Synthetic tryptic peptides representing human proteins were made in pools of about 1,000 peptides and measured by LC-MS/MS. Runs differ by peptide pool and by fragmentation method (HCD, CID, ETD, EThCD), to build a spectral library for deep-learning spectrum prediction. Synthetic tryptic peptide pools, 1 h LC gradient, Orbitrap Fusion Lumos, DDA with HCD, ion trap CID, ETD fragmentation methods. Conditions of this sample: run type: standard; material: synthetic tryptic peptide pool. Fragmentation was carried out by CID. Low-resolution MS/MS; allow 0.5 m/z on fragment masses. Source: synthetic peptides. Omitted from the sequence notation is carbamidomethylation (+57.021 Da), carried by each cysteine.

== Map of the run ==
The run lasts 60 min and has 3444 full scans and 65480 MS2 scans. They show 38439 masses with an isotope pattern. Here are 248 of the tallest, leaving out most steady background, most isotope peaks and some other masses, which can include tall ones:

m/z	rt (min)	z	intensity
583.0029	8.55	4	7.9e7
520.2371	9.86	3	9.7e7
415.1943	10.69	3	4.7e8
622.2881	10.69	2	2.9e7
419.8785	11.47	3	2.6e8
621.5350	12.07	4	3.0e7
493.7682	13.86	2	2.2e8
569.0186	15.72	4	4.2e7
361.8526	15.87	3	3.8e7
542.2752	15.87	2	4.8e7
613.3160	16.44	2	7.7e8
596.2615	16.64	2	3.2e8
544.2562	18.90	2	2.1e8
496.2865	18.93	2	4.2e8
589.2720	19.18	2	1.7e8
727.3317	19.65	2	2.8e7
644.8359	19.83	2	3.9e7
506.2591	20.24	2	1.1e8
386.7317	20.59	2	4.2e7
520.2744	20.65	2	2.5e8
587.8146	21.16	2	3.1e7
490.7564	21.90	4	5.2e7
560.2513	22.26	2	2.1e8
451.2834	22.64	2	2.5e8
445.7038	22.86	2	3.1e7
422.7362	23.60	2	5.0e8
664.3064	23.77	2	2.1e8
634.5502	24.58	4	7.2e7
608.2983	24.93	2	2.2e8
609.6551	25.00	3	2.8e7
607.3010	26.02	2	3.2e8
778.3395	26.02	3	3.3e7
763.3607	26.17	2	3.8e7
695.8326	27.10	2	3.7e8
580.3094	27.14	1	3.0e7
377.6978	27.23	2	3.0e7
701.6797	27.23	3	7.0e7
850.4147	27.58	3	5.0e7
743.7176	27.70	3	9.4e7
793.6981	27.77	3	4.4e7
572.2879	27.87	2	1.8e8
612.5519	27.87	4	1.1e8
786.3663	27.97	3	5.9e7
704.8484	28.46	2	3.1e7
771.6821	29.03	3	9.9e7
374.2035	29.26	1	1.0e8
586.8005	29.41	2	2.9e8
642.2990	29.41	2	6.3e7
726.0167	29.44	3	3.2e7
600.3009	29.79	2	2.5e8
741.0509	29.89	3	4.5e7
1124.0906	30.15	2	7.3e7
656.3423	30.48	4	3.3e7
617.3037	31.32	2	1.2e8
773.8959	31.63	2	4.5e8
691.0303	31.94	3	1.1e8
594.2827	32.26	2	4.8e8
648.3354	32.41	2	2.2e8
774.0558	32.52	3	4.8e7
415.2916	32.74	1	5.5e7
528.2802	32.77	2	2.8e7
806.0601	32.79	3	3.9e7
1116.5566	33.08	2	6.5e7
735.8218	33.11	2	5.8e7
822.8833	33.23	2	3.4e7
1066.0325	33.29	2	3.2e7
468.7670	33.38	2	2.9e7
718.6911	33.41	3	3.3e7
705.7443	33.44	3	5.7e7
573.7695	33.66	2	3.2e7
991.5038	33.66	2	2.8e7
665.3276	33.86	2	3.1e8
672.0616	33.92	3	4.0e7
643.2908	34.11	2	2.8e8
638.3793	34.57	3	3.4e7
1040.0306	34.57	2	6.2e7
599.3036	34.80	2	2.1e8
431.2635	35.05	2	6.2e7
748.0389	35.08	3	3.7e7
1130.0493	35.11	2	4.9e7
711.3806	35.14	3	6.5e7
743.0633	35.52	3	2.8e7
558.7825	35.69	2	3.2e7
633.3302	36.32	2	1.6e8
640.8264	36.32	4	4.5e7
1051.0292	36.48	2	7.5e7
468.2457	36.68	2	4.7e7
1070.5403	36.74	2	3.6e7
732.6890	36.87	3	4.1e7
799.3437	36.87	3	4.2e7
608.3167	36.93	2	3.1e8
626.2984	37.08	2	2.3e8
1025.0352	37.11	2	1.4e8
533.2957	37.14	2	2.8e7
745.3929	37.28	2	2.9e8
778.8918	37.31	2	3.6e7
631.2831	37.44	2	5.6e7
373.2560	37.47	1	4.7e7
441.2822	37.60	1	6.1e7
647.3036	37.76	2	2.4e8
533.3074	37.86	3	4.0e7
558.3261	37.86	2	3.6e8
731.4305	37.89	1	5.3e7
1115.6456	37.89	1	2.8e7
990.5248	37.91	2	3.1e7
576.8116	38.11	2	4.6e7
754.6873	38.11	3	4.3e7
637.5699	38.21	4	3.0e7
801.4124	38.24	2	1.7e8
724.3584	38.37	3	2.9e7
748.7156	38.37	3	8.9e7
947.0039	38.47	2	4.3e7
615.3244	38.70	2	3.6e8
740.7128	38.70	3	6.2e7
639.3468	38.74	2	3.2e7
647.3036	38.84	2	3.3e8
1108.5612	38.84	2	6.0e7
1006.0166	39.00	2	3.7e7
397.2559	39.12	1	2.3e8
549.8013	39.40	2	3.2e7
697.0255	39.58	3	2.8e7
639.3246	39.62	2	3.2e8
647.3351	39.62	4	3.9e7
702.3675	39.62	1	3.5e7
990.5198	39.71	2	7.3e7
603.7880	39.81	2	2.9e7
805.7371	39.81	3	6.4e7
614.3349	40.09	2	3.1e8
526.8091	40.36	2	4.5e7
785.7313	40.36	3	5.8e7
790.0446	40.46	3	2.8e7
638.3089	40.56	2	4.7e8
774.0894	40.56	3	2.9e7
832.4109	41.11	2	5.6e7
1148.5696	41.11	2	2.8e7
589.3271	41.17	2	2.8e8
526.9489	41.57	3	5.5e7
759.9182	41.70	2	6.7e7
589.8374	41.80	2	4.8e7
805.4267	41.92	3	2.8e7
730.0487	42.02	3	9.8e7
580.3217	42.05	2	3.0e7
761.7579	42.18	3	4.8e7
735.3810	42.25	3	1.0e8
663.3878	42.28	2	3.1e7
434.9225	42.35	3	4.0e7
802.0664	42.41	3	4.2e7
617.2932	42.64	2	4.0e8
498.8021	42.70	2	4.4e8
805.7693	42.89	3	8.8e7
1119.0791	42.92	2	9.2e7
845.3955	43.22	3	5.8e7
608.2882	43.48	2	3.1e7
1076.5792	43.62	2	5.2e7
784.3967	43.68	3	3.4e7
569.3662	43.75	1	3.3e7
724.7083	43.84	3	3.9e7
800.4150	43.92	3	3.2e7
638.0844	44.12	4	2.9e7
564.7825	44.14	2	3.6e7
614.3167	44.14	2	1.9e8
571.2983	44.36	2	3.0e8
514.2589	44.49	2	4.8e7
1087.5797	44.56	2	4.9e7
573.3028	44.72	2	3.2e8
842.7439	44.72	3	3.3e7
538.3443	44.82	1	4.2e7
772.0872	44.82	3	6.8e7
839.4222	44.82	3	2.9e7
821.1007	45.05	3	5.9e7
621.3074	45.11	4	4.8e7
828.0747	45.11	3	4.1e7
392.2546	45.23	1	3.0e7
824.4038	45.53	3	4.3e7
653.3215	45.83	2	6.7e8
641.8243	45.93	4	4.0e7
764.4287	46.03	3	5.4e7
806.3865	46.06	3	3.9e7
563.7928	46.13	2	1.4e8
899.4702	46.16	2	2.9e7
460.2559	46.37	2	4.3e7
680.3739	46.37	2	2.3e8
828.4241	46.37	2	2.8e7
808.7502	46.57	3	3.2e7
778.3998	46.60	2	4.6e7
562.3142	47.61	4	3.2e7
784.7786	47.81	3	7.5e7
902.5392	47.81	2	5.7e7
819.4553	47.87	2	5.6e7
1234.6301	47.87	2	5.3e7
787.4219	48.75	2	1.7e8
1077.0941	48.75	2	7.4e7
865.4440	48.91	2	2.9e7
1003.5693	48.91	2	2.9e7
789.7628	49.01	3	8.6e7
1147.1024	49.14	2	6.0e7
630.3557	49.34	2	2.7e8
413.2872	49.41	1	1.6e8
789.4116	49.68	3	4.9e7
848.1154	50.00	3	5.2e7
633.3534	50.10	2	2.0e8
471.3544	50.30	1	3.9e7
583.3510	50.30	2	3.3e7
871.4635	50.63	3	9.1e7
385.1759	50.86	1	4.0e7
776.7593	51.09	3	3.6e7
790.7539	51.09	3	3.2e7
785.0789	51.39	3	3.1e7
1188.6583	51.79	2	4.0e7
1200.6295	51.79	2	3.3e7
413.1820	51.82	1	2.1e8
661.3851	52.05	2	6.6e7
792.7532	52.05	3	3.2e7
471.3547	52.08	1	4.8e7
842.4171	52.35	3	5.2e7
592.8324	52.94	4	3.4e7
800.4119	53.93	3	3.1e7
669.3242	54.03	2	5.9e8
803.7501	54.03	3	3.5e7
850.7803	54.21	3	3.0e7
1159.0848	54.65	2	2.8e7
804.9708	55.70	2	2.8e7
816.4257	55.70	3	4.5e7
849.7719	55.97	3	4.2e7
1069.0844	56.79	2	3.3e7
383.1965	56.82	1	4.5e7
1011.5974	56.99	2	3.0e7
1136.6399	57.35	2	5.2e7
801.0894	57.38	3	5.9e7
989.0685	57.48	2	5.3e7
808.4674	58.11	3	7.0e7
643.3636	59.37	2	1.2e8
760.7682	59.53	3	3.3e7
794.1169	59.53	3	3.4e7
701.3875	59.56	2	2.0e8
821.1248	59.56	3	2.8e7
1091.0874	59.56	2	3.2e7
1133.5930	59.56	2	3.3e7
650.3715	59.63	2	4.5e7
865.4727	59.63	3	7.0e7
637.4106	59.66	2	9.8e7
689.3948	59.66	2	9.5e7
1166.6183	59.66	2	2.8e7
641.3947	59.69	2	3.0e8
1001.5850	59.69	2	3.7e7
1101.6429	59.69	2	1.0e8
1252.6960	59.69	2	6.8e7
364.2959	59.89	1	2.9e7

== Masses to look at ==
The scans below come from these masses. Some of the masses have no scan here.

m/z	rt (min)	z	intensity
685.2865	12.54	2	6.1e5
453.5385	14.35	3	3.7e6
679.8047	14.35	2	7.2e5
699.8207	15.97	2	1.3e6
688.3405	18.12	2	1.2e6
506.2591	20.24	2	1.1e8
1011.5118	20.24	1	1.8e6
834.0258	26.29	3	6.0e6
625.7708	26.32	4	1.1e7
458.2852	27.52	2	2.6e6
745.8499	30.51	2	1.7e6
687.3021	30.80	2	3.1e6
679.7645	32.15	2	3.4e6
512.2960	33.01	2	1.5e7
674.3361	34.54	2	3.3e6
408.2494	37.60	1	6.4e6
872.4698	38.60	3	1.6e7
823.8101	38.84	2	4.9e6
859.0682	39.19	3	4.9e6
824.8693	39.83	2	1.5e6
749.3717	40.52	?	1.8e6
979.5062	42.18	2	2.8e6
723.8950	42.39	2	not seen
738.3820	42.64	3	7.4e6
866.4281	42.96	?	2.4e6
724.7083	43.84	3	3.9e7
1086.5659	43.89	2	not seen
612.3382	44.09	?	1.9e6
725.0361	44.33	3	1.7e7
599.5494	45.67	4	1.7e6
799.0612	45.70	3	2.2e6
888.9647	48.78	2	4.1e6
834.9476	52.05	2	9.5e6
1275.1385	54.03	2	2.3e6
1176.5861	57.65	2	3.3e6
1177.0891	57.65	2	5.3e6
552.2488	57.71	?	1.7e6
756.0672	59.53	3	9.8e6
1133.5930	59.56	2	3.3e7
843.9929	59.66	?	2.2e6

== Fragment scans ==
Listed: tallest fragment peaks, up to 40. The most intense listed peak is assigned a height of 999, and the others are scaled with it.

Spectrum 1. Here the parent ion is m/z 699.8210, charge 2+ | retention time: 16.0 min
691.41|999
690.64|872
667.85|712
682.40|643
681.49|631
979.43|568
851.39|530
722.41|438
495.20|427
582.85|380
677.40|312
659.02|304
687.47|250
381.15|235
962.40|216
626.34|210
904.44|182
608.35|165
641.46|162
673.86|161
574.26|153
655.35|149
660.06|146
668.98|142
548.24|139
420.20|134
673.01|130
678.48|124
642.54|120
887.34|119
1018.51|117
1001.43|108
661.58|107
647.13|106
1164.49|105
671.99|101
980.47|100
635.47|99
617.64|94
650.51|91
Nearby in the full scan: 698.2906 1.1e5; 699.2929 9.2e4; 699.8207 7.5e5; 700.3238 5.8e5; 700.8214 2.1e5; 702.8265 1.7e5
Best match: FSGQQENLNSM[+15.9949]K [0.99]
Labelled peaks: y3 (381.15) | y4 (495.20) | y5 (608.35) | y6 (722.41) | y7 (851.39) | y8 (979.43) | y10 (1164.49) | y10^2+ (582.85) | y11^2+ (626.34) | b4 (420.20) | b5 (548.24) | b6 (677.40) | b8 (904.44) | b9 (1018.51) | y8-17 (962.40) | b8-17 (887.34) | b9-17 (1001.43) | prec-18^2+ (690.64) | b6 M+1 (678.48) | y8 M+1 (980.47)

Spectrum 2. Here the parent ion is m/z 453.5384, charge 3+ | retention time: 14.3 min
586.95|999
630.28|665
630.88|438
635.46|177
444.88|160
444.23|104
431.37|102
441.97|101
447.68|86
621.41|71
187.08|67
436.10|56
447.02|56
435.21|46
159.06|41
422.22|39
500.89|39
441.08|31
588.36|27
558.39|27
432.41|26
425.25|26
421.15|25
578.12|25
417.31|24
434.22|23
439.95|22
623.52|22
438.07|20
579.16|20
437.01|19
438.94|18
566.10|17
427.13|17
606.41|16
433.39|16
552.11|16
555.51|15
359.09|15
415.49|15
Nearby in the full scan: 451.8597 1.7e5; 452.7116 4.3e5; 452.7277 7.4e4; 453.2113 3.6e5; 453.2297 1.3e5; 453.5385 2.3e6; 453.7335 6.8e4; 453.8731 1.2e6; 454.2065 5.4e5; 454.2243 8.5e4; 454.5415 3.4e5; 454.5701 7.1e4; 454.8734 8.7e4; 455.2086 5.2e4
Best match: VSGDEAENCIHK [0.99]
Labelled peaks: y8^2+ (500.89) | y9^2+ (558.39) | y10^2+ (586.95) | y11^2+ (630.28) | b2 (187.08) | a2 (159.06) | prec-18^3+ (447.68)

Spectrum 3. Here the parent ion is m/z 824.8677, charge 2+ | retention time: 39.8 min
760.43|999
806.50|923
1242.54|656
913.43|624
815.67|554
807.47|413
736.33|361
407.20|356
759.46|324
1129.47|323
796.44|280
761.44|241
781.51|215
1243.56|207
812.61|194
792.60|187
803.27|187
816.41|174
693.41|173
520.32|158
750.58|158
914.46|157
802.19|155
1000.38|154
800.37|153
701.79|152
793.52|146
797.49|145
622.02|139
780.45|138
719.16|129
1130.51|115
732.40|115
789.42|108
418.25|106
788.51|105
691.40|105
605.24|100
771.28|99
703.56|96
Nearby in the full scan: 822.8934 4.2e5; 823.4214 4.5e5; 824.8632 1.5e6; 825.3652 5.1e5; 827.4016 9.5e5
Best match: ADFSHNQISEICDL [0.99]
Labelled peaks: y3 (407.20) | y4 (520.32) | y6 (736.33) | y13^2+ (789.42) | b7 (800.37) | b8 (913.43) | b9 (1000.38) | b10 (1129.47) | b11 (1242.54) | b11^2+ (622.02) | b12^2+ (701.79) | b13^2+ (759.46) | prec-18^2+ (815.67) | b8 M+1 (914.46) | b10 M+1 (1130.51) | b11 M+1 (1243.56)

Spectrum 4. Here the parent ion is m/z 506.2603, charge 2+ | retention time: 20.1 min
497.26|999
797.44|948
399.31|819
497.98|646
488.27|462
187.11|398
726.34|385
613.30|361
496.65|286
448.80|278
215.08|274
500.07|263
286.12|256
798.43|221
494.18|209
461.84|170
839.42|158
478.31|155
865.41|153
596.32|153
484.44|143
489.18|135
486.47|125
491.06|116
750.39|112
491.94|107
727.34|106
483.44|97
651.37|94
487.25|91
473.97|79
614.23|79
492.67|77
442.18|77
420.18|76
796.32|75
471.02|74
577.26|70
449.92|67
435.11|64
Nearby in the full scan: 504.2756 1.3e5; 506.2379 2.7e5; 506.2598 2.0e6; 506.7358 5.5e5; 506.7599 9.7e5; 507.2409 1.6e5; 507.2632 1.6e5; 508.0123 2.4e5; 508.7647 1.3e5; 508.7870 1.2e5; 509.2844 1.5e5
Best match: DVALDHVDK [0.99]
Labelled peaks: y5 (613.30) | y6 (726.34) | y7 (797.44) | y8^2+ (448.80) | b2 (215.08) | b3 (286.12) | b6 (651.37) | b7 (750.39) | b8 (865.41) | y5-17 (596.32) | a2 (187.11) | b4 or y7^2+ (399.31) | prec-18^2+ (497.26) | y5 M+1 (614.23) | y6 M+1 (727.34) | y7 M+1 (798.43)

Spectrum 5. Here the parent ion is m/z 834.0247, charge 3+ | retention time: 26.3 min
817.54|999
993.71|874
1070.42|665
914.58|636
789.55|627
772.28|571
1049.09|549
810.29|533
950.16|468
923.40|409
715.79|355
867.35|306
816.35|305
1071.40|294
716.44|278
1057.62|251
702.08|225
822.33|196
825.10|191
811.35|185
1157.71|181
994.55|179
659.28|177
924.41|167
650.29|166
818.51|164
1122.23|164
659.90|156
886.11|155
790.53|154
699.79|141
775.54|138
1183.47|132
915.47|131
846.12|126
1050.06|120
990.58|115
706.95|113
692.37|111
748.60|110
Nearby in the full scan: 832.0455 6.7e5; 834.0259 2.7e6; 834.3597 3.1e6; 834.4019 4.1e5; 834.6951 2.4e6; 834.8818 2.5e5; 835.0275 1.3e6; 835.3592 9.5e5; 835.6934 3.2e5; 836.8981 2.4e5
Best match: GEAEQSAGHPSEHLFICEECGR [0.99]
Labelled peaks: y5 (650.29) | y6 (810.29) | y7 (923.40) | y8 (1070.42) | y9 (1183.47) | y13^2+ (817.54) | y14^2+ (886.11) | y15^2+ (914.58) | y16^2+ (950.16) | y17^2+ (993.71) | y18^2+ (1057.62) | y19^2+ (1122.23) | y19^3+ (748.60) | y20^2+ (1157.71) | y20^3+ (772.28) | b9 (867.35) | b13^2+ (659.28) | b14^2+ (715.79) | b15^2+ (789.55) | b16^2+ (846.12) | b18^2+ (990.58) | b14-18^2+ (706.95) | y6 M+1 (811.35) | y7 M+1 (924.41) | y8 M+1 (1071.40)

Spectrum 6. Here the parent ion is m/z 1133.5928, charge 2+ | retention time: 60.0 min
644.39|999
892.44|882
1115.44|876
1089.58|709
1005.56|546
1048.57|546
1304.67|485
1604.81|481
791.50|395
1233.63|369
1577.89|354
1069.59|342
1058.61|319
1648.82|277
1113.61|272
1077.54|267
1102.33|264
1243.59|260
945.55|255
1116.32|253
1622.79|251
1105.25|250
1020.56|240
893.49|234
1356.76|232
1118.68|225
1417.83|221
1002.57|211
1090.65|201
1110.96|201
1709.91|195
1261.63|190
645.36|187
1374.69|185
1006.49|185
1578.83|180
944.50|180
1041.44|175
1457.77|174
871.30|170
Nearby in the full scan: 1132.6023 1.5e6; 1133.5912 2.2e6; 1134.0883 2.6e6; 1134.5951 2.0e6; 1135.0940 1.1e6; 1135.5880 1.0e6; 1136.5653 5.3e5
Best match: FLGAGTAACIADLITFPLDTAK [0.90]
Labelled peaks: y6 (644.39) | y7 (791.50) | y8 (892.44) | y9 (1005.56) | y10 (1118.68) | y11 (1233.63) | y12 (1304.67) | y13 (1417.83) | y14 (1577.89) | y15 (1648.82) | b13 (1261.63) | b14 (1374.69) | b16 (1622.79) | b10-18 (944.50) | b13-18 (1243.59) | b14-18 (1356.76) | b15-18 (1457.77) | b16-18 (1604.81) | y6 M+1 (645.36) | y8 M+1 (893.49) | y9 M+1 (1006.49) | y14 M+1 (1578.83)

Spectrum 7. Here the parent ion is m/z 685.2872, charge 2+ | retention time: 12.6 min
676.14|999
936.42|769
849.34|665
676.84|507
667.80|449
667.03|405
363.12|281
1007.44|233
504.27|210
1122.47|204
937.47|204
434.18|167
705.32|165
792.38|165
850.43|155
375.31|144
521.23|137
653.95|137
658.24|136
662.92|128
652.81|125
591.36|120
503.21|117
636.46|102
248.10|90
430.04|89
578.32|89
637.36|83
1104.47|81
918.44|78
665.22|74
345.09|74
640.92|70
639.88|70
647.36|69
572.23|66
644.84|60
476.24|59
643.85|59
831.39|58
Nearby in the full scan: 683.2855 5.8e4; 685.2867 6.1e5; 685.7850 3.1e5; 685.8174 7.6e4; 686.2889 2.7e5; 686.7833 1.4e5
Best match: CSDASGSNSESLR [0.99]
Labelled peaks: y3 (375.31) | y4 (504.27) | y5 (591.36) | y6 (705.32) | y7 (792.38) | y8 (849.34) | y9 (936.42) | y10 (1007.44) | y11 (1122.47) | b2 (248.10) | b3 (363.12) | b4 (434.18) | b5 (521.23) | b6 (578.32) | b7 (665.22) | y8-18 (831.39) | y9-18 (918.44) | y11-18 (1104.47) | b3-18 (345.09) | b5-18 (503.21) | b7-18 (647.36) | prec-18^2+ (676.14) | y8 M+1 (850.43) | y9 M+1 (937.47)

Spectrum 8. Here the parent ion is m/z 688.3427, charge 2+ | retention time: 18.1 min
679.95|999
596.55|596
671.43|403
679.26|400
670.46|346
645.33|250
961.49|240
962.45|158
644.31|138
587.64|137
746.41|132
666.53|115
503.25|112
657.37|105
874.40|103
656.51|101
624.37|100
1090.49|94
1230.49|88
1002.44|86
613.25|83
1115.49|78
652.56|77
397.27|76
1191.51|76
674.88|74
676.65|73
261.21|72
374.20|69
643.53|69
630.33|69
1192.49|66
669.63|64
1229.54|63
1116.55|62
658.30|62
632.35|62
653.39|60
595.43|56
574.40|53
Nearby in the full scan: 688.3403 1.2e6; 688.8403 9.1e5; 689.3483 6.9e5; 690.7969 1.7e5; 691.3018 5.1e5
Best match: ALTESQNEELNK [0.90]
Labelled peaks: y2 (261.21) | y3 (374.20) | y4 (503.25) | y5 (632.35) | y6 (746.41) | y7 (874.40) | y8 (961.49) | y9 (1090.49) | y10 (1191.51) | y10^2+ (596.55) | b6 (630.33) | b9 (1002.44) | b10 (1115.49) | b11 (1229.54) | b4-18 (397.27) | b6-17 (613.25) | prec-18^2+ (679.26) | y8 M+1 (962.45) | b10 M+1 (1116.55) | y10 M+1 (1192.49)

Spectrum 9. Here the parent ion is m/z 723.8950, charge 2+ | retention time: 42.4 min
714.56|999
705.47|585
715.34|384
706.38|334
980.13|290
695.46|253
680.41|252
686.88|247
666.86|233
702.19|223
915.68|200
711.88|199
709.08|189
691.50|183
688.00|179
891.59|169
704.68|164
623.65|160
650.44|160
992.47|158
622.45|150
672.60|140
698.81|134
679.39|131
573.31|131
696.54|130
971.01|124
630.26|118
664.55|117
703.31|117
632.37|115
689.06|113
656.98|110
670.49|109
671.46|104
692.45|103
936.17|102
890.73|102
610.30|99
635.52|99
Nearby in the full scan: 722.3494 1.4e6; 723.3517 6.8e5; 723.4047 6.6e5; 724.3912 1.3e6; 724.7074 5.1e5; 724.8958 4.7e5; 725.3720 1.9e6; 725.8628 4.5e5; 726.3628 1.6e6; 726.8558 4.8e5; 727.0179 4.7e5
Best match: no peptide assigned

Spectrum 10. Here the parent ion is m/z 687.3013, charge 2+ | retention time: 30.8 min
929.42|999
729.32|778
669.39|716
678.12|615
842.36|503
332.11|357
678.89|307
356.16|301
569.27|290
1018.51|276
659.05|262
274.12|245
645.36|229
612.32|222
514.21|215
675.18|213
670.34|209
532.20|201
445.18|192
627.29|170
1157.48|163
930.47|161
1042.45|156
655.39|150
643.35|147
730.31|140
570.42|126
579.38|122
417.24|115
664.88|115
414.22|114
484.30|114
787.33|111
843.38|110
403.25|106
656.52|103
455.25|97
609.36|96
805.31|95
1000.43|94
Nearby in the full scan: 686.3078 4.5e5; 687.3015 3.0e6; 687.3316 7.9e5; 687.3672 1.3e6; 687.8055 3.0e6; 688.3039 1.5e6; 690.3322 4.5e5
Best match: SEDLSLCNVAEH [0.99]
Labelled peaks: y3 (356.16) | y4 (455.25) | y5 (569.27) | y6 (729.32) | y7 (842.36) | y8 (929.42) | y9 (1042.45) | y10 (1157.48) | y10^2+ (579.38) | b3 (332.11) | b4 (445.18) | b5 (532.20) | b6 (645.36) | b7 (805.31) | b9 (1018.51) | b5-18 (514.21) | b6-18 (627.29) | b7-18 (787.33) | b9-18 (1000.43) | a4 (417.24) | prec-18^2+ (678.12) | y5 M+1 (570.42) | y6 M+1 (730.31) | y7 M+1 (843.38) | y8 M+1 (930.47)

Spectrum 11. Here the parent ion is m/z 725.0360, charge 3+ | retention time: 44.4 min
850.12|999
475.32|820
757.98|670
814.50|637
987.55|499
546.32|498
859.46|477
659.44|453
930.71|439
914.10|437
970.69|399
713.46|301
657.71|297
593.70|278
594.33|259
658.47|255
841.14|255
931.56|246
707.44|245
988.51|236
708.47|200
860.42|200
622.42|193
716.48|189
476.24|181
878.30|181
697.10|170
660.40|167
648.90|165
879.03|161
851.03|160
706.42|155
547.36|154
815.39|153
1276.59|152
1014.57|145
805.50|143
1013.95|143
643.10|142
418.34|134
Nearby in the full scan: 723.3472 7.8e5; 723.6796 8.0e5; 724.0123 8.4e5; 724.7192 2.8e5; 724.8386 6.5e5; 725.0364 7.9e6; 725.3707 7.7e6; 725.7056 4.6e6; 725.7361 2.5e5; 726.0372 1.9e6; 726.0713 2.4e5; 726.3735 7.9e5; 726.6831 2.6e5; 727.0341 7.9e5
Best match: LDLRDN[+0.9840]GLCGAGAEALAGALSK [0.70]
Labelled peaks: y4 (418.34) | y5 (475.32) | y6 (546.32) | y7 (659.44) | y9 (859.46) | y10 (930.71) | y11 (987.55) | b11^2+ (593.70) | b12^2+ (622.42) | b13^2+ (657.71) | b15^2+ (757.98) | b16^2+ (814.50) | b17^2+ (850.12) | b18^2+ (878.30) | b19^2+ (914.10) | b20^2+ (970.69) | b21^2+ (1013.95) | b13-18^2+ (648.90) | b16-18^2+ (805.50) | b17-18^2+ (841.14) | b14-18^2+ or y8-17 (713.46) | y5 M+1 (476.24) | y6 M+1 (547.36) | y7 M+1 (660.40) | y9 M+1 (860.42) | y10 M+1 (931.56) | y11 M+1 (988.51)

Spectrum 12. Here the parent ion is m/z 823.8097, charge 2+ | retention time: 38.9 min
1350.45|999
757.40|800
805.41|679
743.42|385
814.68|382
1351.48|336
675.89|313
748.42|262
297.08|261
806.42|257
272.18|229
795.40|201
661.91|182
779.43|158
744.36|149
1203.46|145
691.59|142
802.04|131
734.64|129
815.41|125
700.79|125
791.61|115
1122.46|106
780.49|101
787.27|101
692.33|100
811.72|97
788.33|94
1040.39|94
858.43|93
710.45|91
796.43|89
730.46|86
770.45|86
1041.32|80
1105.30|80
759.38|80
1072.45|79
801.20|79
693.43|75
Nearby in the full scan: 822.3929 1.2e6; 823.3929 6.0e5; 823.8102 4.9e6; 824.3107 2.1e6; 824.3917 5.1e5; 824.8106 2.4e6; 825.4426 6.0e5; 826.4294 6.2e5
Best match: MDYDSYQHYFYD [0.99]
Labelled peaks: y2 (297.08) | y8 (1122.46) | y10^2+ (700.79) | b8 (1040.39) | b9 (1203.46) | b10 (1350.45) | b10^2+ (675.89) | b11^2+ (757.40) | prec-18^2+ (814.68) | b10 M+1 (1351.48)

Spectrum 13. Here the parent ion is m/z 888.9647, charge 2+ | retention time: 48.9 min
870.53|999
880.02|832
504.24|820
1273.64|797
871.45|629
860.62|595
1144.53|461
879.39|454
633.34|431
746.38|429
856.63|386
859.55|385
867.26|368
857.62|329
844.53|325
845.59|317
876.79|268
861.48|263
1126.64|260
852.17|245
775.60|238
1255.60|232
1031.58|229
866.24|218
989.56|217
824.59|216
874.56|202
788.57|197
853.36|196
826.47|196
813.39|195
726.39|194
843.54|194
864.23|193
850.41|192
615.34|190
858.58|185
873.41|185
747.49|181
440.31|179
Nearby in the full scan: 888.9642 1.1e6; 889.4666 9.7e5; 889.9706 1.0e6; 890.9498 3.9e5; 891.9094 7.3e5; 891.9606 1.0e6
Best match: DTAGGFQQLLLEPM[+15.9949]LK [0.90]
Labelled peaks: y4 (504.24) | y5 (633.34) | y6 (746.38) | y7 (859.55) | b10 (1031.58) | b11 (1144.53) | b12 (1273.64) | b11-18 (1126.64) | b12-18 (1255.60) | y5-18 or y10^2+ (615.34) | prec-18^2+ (880.02) | y6 M+1 (747.49)

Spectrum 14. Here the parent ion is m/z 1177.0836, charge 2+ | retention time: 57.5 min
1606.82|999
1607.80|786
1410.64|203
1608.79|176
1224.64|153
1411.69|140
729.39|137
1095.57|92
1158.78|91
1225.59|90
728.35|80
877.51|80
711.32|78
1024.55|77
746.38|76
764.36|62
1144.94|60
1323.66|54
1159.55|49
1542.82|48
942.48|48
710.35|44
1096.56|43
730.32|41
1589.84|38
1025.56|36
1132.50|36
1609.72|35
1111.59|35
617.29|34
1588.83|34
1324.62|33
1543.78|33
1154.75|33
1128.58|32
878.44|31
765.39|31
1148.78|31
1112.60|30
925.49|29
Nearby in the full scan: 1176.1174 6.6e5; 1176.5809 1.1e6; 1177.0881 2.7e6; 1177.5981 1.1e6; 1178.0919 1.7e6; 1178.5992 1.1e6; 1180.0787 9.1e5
Best match: ALNSCSIPVSVEAFLM[+15.9949]QASGVR isolated at M+1 [0.80]
Labelled peaks: y6 (617.29) | y7 (764.36) | y8 (877.51) | y9 (1024.55) | y10 (1095.57) | y11 (1224.64) | y12 (1323.66) | y13 (1410.64) | y15 (1606.82) | b9 (942.48) | b11 (1128.58) | y15-17 (1589.84) | b7-18 (728.35) | b7-17 (729.39) | b9-17 (925.49) | b11-17 (1111.59) | b7-17 M+1 (730.32) | y7 M+1 (765.39) | y8 M+1 (878.44) | y9 M+1 (1025.56) | y10 M+1 (1096.56) | b11-17 M+1 (1112.60) | y11 M+1 (1225.59) | y12 M+1 (1324.62) | y13 M+1 (1411.69) | y15 M+1 (1607.80)

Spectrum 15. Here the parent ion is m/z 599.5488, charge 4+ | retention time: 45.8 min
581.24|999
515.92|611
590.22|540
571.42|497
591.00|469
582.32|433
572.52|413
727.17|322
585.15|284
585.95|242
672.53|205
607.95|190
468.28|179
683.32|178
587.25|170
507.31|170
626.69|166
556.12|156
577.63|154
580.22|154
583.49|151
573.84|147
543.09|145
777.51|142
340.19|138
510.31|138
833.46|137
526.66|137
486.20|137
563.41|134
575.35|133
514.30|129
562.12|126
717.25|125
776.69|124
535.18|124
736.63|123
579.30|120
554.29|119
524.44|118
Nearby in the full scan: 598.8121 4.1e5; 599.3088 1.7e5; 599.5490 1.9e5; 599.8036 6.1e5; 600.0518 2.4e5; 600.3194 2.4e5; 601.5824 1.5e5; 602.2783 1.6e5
Best match: ELEHSVDLEEALGRLEAAEER [0.90]
Labelled peaks: y5 (575.35) | y9^2+ (515.92) | y12^2+ (672.53) | b11^2+ (626.69) | b12^2+ (683.32) | y11^2+ or b16^3+ (607.95)

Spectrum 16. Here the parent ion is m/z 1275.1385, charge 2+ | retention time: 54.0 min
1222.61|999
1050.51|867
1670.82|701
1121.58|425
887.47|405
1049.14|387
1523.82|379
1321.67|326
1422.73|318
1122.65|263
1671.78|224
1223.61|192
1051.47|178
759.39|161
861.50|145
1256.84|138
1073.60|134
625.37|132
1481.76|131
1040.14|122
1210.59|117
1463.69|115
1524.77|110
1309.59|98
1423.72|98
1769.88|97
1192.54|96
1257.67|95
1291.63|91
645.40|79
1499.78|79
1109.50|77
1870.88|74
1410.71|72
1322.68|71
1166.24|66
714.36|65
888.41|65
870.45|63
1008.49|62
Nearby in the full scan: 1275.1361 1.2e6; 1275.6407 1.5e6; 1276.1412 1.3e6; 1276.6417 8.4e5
Best match: AFSFPETVFTTVTAYQNQQITR [0.99]
Labelled peaks: y5 (645.40) | y6 (759.39) | y7 (887.47) | y8 (1050.51) | y9 (1121.58) | y10 (1222.61) | y11 (1321.67) | y12 (1422.73) | y13 (1523.82) | y14 (1670.82) | y15 (1769.88) | y16 (1870.88) | y18^2+ (1049.14) | y20^2+ (1166.24) | b14 (1499.78) | y7-17 (870.45) | y18-18^2+ (1040.14) | b8-18 (861.50) | b9-18 (1008.49) | b10-18 (1109.50) | b11-18 (1210.59) | b12-18 (1309.59) | b13-18 (1410.71) | b14-18 (1481.76) | y7 M+1 (888.41) | y8 M+1 (1051.47) | y9 M+1 (1122.65) | y10 M+1 (1223.61) | y11 M+1 (1322.68) | y12 M+1 (1423.72) | y13 M+1 (1524.77) | y14 M+1 (1671.78)

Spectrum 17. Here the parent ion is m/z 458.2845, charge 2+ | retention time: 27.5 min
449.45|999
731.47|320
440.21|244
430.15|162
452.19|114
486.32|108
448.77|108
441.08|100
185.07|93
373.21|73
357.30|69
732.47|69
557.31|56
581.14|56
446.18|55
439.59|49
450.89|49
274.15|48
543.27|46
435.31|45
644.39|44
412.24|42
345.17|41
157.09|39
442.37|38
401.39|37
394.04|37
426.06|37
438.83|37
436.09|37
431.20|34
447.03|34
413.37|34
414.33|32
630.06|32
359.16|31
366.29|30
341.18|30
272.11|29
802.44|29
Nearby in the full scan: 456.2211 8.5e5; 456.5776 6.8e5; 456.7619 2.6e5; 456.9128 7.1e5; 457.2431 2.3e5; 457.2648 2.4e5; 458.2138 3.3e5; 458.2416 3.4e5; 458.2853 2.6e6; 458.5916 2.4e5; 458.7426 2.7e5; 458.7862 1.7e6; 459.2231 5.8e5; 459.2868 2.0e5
Best match: LASSALVVR [0.99]
Labelled peaks: y2 (274.15) | y3 (373.21) | y4 (486.32) | y5 (557.31) | y6 (644.39) | y7 (731.47) | y7^2+ (366.29) | y8 (802.44) | b2 (185.07) | b3 (272.11) | b4 (359.16) | b5 (430.15) | b6 (543.27) | b4-18 (341.18) | b5-18 (412.24) | prec-18^2+ (449.45) | b5 M+1 (431.20) | y7 M+1 (732.47)

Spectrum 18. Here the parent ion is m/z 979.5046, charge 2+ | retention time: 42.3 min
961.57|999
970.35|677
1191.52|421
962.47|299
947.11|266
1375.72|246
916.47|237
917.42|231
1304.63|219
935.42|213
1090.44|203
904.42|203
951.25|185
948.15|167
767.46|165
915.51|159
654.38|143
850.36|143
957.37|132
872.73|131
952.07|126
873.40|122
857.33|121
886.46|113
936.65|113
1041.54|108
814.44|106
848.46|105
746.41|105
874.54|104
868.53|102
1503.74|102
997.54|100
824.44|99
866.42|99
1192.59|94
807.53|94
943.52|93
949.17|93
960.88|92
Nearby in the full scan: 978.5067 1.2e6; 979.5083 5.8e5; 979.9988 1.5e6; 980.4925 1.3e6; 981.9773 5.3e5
Compared with scan 8, the neutral mass is about 582.32 Da heavier. Recurring here: that scan's y6, y8, y9 and y10.
Best match: PLMIQALTESQNEELNK [0.90]
Labelled peaks: y6 (746.41) | y8 (961.57) | y9 (1090.44) | y10 (1191.52) | y11 (1304.63) | y12 (1375.72) | y13 (1503.74) | b6 (654.38) | b7 (767.46) | b8 (868.53) | b9 (997.54) | prec-18^2+ (970.35) | y8 M+1 (962.47) | y10 M+1 (1192.59)

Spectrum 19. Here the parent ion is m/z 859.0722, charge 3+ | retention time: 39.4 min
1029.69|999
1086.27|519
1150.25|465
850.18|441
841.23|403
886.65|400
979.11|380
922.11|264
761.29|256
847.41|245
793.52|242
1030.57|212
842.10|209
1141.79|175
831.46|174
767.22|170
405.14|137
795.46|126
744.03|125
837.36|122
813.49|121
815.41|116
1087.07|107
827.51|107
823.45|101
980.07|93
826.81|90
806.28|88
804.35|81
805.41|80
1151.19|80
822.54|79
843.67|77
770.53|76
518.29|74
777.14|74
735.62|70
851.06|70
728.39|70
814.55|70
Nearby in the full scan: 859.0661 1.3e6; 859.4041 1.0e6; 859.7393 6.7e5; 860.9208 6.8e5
Best match: FEQITNAWVQVSGDEAENCIHK [0.90]
Labelled peaks: y13^2+ (744.03) | y14^2+ (793.52) | y15^2+ (886.65) | y16^2+ (922.11) | y17^2+ (979.11) | y18^2+ (1029.69) | y19^2+ (1086.27) | y20^2+ (1150.25) | y20^3+ (767.22) | b3 (405.14) | b4 (518.29) | b7 (804.35)

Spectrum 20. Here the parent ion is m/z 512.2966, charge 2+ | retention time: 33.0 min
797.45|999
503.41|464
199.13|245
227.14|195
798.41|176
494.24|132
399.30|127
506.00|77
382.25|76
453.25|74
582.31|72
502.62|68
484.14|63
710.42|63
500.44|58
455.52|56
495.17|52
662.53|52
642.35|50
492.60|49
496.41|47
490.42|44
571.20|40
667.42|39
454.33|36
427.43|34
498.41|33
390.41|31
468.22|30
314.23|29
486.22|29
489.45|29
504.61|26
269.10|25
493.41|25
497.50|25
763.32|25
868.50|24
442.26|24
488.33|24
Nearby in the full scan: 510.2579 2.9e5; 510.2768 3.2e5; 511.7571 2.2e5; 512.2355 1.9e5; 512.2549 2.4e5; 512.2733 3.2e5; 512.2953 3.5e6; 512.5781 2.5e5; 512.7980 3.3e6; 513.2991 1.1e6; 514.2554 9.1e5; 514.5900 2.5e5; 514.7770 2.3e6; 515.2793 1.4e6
Best match: LISQEALLH [0.99]
Labelled peaks: y2 (269.10) | y3 (382.25) | y4 (453.25) | y5 (582.31) | y6 (710.42) | y7 (797.45) | y7^2+ (399.30) | b2 (227.14) | b3 (314.23) | b4 (442.26) | b6 (642.35) | b8 (868.50) | a2 (199.13) | prec-18^2+ (503.41) | y7 M+1 (798.41)

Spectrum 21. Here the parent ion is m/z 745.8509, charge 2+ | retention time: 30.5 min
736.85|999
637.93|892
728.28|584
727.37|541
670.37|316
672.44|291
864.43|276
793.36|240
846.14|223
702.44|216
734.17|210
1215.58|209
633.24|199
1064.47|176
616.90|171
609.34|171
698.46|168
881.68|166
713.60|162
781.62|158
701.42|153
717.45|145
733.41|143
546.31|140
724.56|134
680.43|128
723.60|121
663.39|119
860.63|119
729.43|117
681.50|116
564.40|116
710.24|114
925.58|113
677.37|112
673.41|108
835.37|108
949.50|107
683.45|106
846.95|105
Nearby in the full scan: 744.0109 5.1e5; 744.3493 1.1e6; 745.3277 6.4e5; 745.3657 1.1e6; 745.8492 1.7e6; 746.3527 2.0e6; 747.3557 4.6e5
Best match: DTPLSLACSGGRQE [0.99]
Labelled peaks: y5 (546.31) | y6 (633.24) | y7 (793.36) | y8 (864.43) | y10 (1064.47) | y12^2+ (637.93) | b7 (698.46) | b12 (1215.58) | b6-18 (609.34) | b7-18 (680.43) | a7 (670.37) | prec-18^2+ (736.85)

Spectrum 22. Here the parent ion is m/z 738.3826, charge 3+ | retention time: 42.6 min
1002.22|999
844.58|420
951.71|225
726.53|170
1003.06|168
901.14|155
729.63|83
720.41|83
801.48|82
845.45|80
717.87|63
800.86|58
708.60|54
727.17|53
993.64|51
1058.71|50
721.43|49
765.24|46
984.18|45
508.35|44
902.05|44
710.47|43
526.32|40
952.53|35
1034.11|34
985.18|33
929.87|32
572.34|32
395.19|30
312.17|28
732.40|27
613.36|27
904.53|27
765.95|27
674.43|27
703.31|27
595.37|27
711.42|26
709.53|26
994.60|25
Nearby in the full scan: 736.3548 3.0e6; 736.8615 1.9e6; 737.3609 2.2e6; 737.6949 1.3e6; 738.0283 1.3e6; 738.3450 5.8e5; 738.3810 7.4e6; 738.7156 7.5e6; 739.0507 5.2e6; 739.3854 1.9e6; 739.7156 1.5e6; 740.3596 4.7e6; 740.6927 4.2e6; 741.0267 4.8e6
Best match: PITTLSANPEMYQELLQHK [0.99]
Labelled peaks: y11^2+ (708.60) | y13^2+ (800.86) | y14^2+ (844.58) | y15^2+ (901.14) | y16^2+ (951.71) | y17^2+ (1002.22) | b3 (312.17) | b5 (526.32) | b6 (613.36) | b18^2+ (1034.11)

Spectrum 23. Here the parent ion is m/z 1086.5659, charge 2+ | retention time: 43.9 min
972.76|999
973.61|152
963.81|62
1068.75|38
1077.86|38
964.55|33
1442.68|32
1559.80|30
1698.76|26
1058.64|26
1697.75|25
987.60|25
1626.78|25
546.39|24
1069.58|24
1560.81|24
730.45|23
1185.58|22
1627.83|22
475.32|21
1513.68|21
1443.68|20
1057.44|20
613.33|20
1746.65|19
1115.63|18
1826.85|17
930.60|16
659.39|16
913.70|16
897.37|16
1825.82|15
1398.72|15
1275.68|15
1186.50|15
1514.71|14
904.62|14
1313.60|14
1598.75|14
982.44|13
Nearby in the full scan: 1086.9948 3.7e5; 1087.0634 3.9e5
Best match: LDLRDNGLCGAGAEALAGALSK [0.90]
Labelled peaks: y5 (475.32) | y6 (546.39) | y7 (659.39) | y8 (730.45) | y10 (930.60) | y11 (987.60) | y12 (1058.64) | y17 (1559.80) | y20^2+ (972.76) | b5 (613.33) | b11 (1185.58) | b13 (1313.60) | b14 (1442.68) | b15 (1513.68) | b16 (1626.78) | b17 (1697.75) | b11 M+1 (1186.50) | b14 M+1 (1443.68) | b15 M+1 (1514.71) | y17 M+1 (1560.81) | b16 M+1 (1627.83) | b17 M+1 (1698.76)

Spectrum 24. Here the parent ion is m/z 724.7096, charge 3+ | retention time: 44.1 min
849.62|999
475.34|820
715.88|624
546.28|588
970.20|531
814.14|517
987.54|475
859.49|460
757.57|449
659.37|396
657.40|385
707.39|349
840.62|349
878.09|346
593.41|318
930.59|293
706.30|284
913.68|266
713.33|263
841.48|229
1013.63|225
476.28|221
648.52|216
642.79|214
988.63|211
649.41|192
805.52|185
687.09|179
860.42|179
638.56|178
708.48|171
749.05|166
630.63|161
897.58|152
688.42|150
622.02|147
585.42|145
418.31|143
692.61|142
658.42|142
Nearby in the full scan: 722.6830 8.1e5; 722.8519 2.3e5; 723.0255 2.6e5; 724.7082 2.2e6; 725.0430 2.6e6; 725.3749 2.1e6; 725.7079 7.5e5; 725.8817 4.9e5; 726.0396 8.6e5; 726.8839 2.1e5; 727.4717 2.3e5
The same neutral mass as scan 23, at another charge and at about the same time. Recurring here: that scan's y5, y6, y7, y10 and y11.
Best match: LDLRDNGLCGAGAEALAGALSK [0.99]
Labelled peaks: y4 (418.31) | y5 (475.34) | y6 (546.28) | y7 (659.37) | y9 (859.49) | y10 (930.59) | y11 (987.54) | y14^2+ (638.56) | b8 (897.58) | b11^2+ (593.41) | b12^2+ (622.02) | b13^2+ (657.40) | b15^2+ (757.57) | b16^2+ (814.14) | b17^2+ (849.62) | b18^2+ (878.09) | b19^2+ (913.68) | b20^2+ (970.20) | b21^2+ (1013.63) | y5 M+1 (476.28) | y9 M+1 (860.42) | y11 M+1 (988.63)

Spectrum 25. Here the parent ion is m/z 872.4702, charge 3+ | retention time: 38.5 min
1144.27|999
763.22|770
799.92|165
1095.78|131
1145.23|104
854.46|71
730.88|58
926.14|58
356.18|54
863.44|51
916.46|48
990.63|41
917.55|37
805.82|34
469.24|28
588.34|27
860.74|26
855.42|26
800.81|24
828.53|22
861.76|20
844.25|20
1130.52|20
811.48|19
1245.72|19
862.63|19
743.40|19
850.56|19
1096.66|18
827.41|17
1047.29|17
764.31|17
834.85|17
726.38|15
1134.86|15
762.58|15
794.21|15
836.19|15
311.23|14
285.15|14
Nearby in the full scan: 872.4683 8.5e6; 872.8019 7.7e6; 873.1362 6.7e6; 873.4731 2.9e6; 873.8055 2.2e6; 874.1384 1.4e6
Best match: LSQPPLEQTQLQVKTLQCFQTK [0.90]
Labelled peaks: y15^2+ (926.14) | y16^2+ (990.63) | y18^2+ (1095.78) | y18^3+ (730.88) | y19^2+ (1144.27) | y19^3+ (763.22) | y20^3+ (805.82) | y20-18^3+ (799.92)

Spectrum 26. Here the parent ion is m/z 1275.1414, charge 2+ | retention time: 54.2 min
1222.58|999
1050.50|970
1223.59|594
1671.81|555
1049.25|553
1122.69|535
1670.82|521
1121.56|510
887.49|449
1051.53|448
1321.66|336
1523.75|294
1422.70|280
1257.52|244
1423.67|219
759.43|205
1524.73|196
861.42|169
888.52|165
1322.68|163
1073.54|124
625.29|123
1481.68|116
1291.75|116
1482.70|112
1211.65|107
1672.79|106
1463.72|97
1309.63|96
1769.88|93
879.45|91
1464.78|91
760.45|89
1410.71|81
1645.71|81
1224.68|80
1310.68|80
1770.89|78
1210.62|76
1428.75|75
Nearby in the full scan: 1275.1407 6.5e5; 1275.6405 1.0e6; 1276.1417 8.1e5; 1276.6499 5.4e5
The same precursor as scan 16 and at about the same time. Recurring here: scan 16's y9, y10, y11, y12, y13, y14, y15 and y18^2+.
Best match: AFSFPETVFTTVTAYQNQQITR [0.99]
Labelled peaks: y6 (759.43) | y7 (887.49) | y8 (1050.50) | y9 (1121.56) | y10 (1222.58) | y11 (1321.66) | y12 (1422.70) | y13 (1523.75) | y14 (1670.82) | y15 (1769.88) | y18^2+ (1049.25) | y19^2+ (1122.69) | b8 (879.45) | b13 (1428.75) | b8-18 (861.42) | b11-18 (1210.62) | b12-18 (1309.63) | b13-18 (1410.71) | b14-18 (1481.68) | y6 M+1 (760.45) | y7 M+1 (888.52) | y8 M+1 (1051.53) | y10 M+1 (1223.59) | b12-18 M+1 (1310.68) | y11 M+1 (1322.68) | y12 M+1 (1423.67) | b14-18 M+1 (1482.70) | y13 M+1 (1524.73) | y14 M+1 (1671.81) | y15 M+1 (1770.89)

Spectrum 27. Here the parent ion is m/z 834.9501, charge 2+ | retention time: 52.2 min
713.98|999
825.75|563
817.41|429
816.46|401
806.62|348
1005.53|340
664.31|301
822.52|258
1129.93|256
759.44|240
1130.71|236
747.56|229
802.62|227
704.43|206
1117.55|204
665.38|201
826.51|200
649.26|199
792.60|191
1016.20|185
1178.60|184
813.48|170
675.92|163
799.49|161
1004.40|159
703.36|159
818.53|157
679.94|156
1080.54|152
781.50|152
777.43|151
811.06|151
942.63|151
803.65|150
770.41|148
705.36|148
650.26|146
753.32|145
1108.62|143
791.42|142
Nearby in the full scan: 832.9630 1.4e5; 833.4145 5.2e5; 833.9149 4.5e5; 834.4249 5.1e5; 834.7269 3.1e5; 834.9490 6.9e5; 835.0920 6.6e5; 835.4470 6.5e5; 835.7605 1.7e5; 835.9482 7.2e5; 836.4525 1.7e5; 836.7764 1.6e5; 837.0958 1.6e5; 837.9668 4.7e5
Best match: LEPLVLVQLSEHYE [0.85]
Labelled peaks: y5 (664.31) | y6 (777.43) | y8 (1004.40) | y9 (1117.55) | y12^2+ (713.98) | b9 (1005.53) | prec-18^2+ (825.75)

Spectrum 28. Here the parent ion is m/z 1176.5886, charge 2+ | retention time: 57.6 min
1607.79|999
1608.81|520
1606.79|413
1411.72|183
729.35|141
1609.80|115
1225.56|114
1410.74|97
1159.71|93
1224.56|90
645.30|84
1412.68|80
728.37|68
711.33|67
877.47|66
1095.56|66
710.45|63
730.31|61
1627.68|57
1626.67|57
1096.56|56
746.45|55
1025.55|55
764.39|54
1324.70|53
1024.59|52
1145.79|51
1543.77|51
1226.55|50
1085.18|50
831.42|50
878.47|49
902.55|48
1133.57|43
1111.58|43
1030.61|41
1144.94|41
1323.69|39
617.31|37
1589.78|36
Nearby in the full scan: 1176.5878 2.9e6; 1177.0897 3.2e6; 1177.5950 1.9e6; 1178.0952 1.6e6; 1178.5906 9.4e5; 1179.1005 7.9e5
Best match: ALNSCSIPVSVEAFLM[+15.9949]QASGVR [0.90]
Labelled peaks: y6 (617.31) | y7 (764.39) | y8 (877.47) | y9 (1024.59) | y10 (1095.56) | y11 (1224.56) | y12 (1323.69) | y13 (1410.74) | y15 (1606.79) | y15-17 (1589.78) | b7-18 (728.37) | b7-17 (729.35) | b11-17 (1111.58) | b7-17 M+1 (730.31) | y10 M+1 (1096.56)

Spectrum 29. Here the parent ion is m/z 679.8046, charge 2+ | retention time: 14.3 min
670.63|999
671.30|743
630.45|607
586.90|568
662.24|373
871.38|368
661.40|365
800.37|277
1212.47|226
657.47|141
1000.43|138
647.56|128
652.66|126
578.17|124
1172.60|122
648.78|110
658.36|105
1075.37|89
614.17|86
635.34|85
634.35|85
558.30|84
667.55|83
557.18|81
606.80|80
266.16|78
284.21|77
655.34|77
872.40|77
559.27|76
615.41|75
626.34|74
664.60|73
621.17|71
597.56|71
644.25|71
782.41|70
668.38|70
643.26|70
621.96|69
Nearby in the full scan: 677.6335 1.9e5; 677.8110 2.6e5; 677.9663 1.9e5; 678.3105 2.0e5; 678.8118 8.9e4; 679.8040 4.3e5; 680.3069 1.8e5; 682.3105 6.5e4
The same neutral mass as scan 2, in a different charge state and at about the same time. Recurring here: scan 2's y9^2+, y10^2+ and y11^2+.
Best match: VSGDEAENCIHK [0.99]
Labelled peaks: y2 (284.21) | y4 (557.18) | y6 (800.37) | y7 (871.38) | y8 (1000.43) | y9^2+ (558.30) | y10 (1172.60) | y10^2+ (586.90) | y11^2+ (630.45) | b10 (1075.37) | b11 (1212.47) | b11^2+ (606.80) | y2-18 (266.16) | y6-18 (782.41) | y11-18^2+ (621.17) | prec-18^2+ (670.63) | y7 M+1 (872.40)

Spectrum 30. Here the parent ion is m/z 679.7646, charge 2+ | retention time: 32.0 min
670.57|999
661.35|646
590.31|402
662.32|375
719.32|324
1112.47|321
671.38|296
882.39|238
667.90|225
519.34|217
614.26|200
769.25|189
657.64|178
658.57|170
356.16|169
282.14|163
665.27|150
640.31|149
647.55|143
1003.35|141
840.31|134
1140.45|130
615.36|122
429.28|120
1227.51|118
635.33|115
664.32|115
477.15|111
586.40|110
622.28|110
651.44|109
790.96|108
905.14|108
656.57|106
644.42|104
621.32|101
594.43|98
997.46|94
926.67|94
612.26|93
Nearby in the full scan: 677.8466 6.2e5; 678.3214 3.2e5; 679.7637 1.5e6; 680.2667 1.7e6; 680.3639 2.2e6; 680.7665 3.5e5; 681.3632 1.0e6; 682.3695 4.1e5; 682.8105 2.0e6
Best match: MDDDYEAYHSL [0.99]
Labelled peaks: y3 (356.16) | y4 (519.34) | y5 (590.31) | y6 (719.32) | y7 (882.39) | y8 (997.46) | y9 (1112.47) | y10 (1227.51) | b4 (477.15) | b5 (640.31) | b6 (769.25) | b7 (840.31) | b8 (1003.35) | b9 (1140.45) | b5-18 (622.28) | a5 (612.26) | y10^2+ or b10^2+ (614.26) | prec-18^2+ (670.57)

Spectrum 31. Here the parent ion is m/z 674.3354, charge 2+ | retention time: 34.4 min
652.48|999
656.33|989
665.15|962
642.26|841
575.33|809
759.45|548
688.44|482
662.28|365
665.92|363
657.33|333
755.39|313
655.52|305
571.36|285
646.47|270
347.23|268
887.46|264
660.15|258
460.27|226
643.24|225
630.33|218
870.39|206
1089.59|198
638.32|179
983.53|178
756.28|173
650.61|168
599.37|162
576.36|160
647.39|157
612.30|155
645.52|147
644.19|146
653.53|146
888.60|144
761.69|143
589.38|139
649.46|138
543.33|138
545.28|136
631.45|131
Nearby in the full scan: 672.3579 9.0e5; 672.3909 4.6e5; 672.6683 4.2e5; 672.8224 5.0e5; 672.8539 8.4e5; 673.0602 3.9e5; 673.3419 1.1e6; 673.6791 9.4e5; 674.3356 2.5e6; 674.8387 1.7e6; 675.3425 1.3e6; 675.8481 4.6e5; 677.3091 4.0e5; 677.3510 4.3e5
Best match: EESDQALDLSLK [0.99]
Labelled peaks: y3 (347.23) | y4 (460.27) | y5 (575.33) | y6 (688.44) | y7 (759.45) | y8 (887.46) | y10 (1089.59) | y10^2+ (545.28) | b6 (660.15) | b6-18 (642.26) | b7-18 (755.39) | b8-18 or y8-17 (870.39) | prec-18^2+ (665.15) | y5 M+1 (576.36) | y8 M+1 (888.60)

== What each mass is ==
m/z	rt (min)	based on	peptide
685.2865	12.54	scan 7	CSDASGSNSESLR
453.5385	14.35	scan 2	VSGDEAENCIHK
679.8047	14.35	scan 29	VSGDEAENCIHK
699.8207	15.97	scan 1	FSGQQENLNSM[+15.9949]K
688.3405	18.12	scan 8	ALTESQNEELNK
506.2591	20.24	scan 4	DVALDHVDK
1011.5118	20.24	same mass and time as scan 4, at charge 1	DVALDHVDK
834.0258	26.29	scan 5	GEAEQSAGHPSEHLFICEECGR
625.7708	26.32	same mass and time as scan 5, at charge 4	GEAEQSAGHPSEHLFICEECGR
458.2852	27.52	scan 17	LASSALVVR
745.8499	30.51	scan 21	DTPLSLACSGGRQE
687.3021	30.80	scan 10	SEDLSLCNVAEH
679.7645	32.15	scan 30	MDDDYEAYHSL
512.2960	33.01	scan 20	LISQEALLH
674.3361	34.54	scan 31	EESDQALDLSLK
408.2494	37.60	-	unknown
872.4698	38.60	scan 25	LSQPPLEQTQLQVKTLQCFQTK
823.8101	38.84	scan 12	MDYDSYQHYFYD
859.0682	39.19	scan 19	FEQITNAWVQVSGDEAENCIHK
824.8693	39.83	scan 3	ADFSHNQISEICDL
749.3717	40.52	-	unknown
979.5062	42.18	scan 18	PLMIQALTESQNEELNK
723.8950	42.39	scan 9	unknown
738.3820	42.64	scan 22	PITTLSANPEMYQELLQHK
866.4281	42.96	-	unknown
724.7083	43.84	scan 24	LDLRDNGLCGAGAEALAGALSK
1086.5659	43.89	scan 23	LDLRDNGLCGAGAEALAGALSK
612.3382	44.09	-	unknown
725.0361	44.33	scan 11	LDLRDN[+0.9840]GLCGAGAEALAGALSK (uncertain)
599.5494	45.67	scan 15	ELEHSVDLEEALGRLEAAEER
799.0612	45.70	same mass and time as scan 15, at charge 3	ELEHSVDLEEALGRLEAAEER
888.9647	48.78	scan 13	DTAGGFQQLLLEPM[+15.9949]LK
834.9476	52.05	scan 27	LEPLVLVQLSEHYE
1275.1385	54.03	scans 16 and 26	AFSFPETVFTTVTAYQNQQITR
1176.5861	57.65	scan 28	ALNSCSIPVSVEAFLM[+15.9949]QASGVR
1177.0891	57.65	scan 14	ALNSCSIPVSVEAFLM[+15.9949]QASGVR isolated at M+1 (uncertain)
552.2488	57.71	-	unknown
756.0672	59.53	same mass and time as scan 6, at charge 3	FLGAGTAACIADLITFPLDTAK
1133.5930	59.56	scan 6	FLGAGTAACIADLITFPLDTAK
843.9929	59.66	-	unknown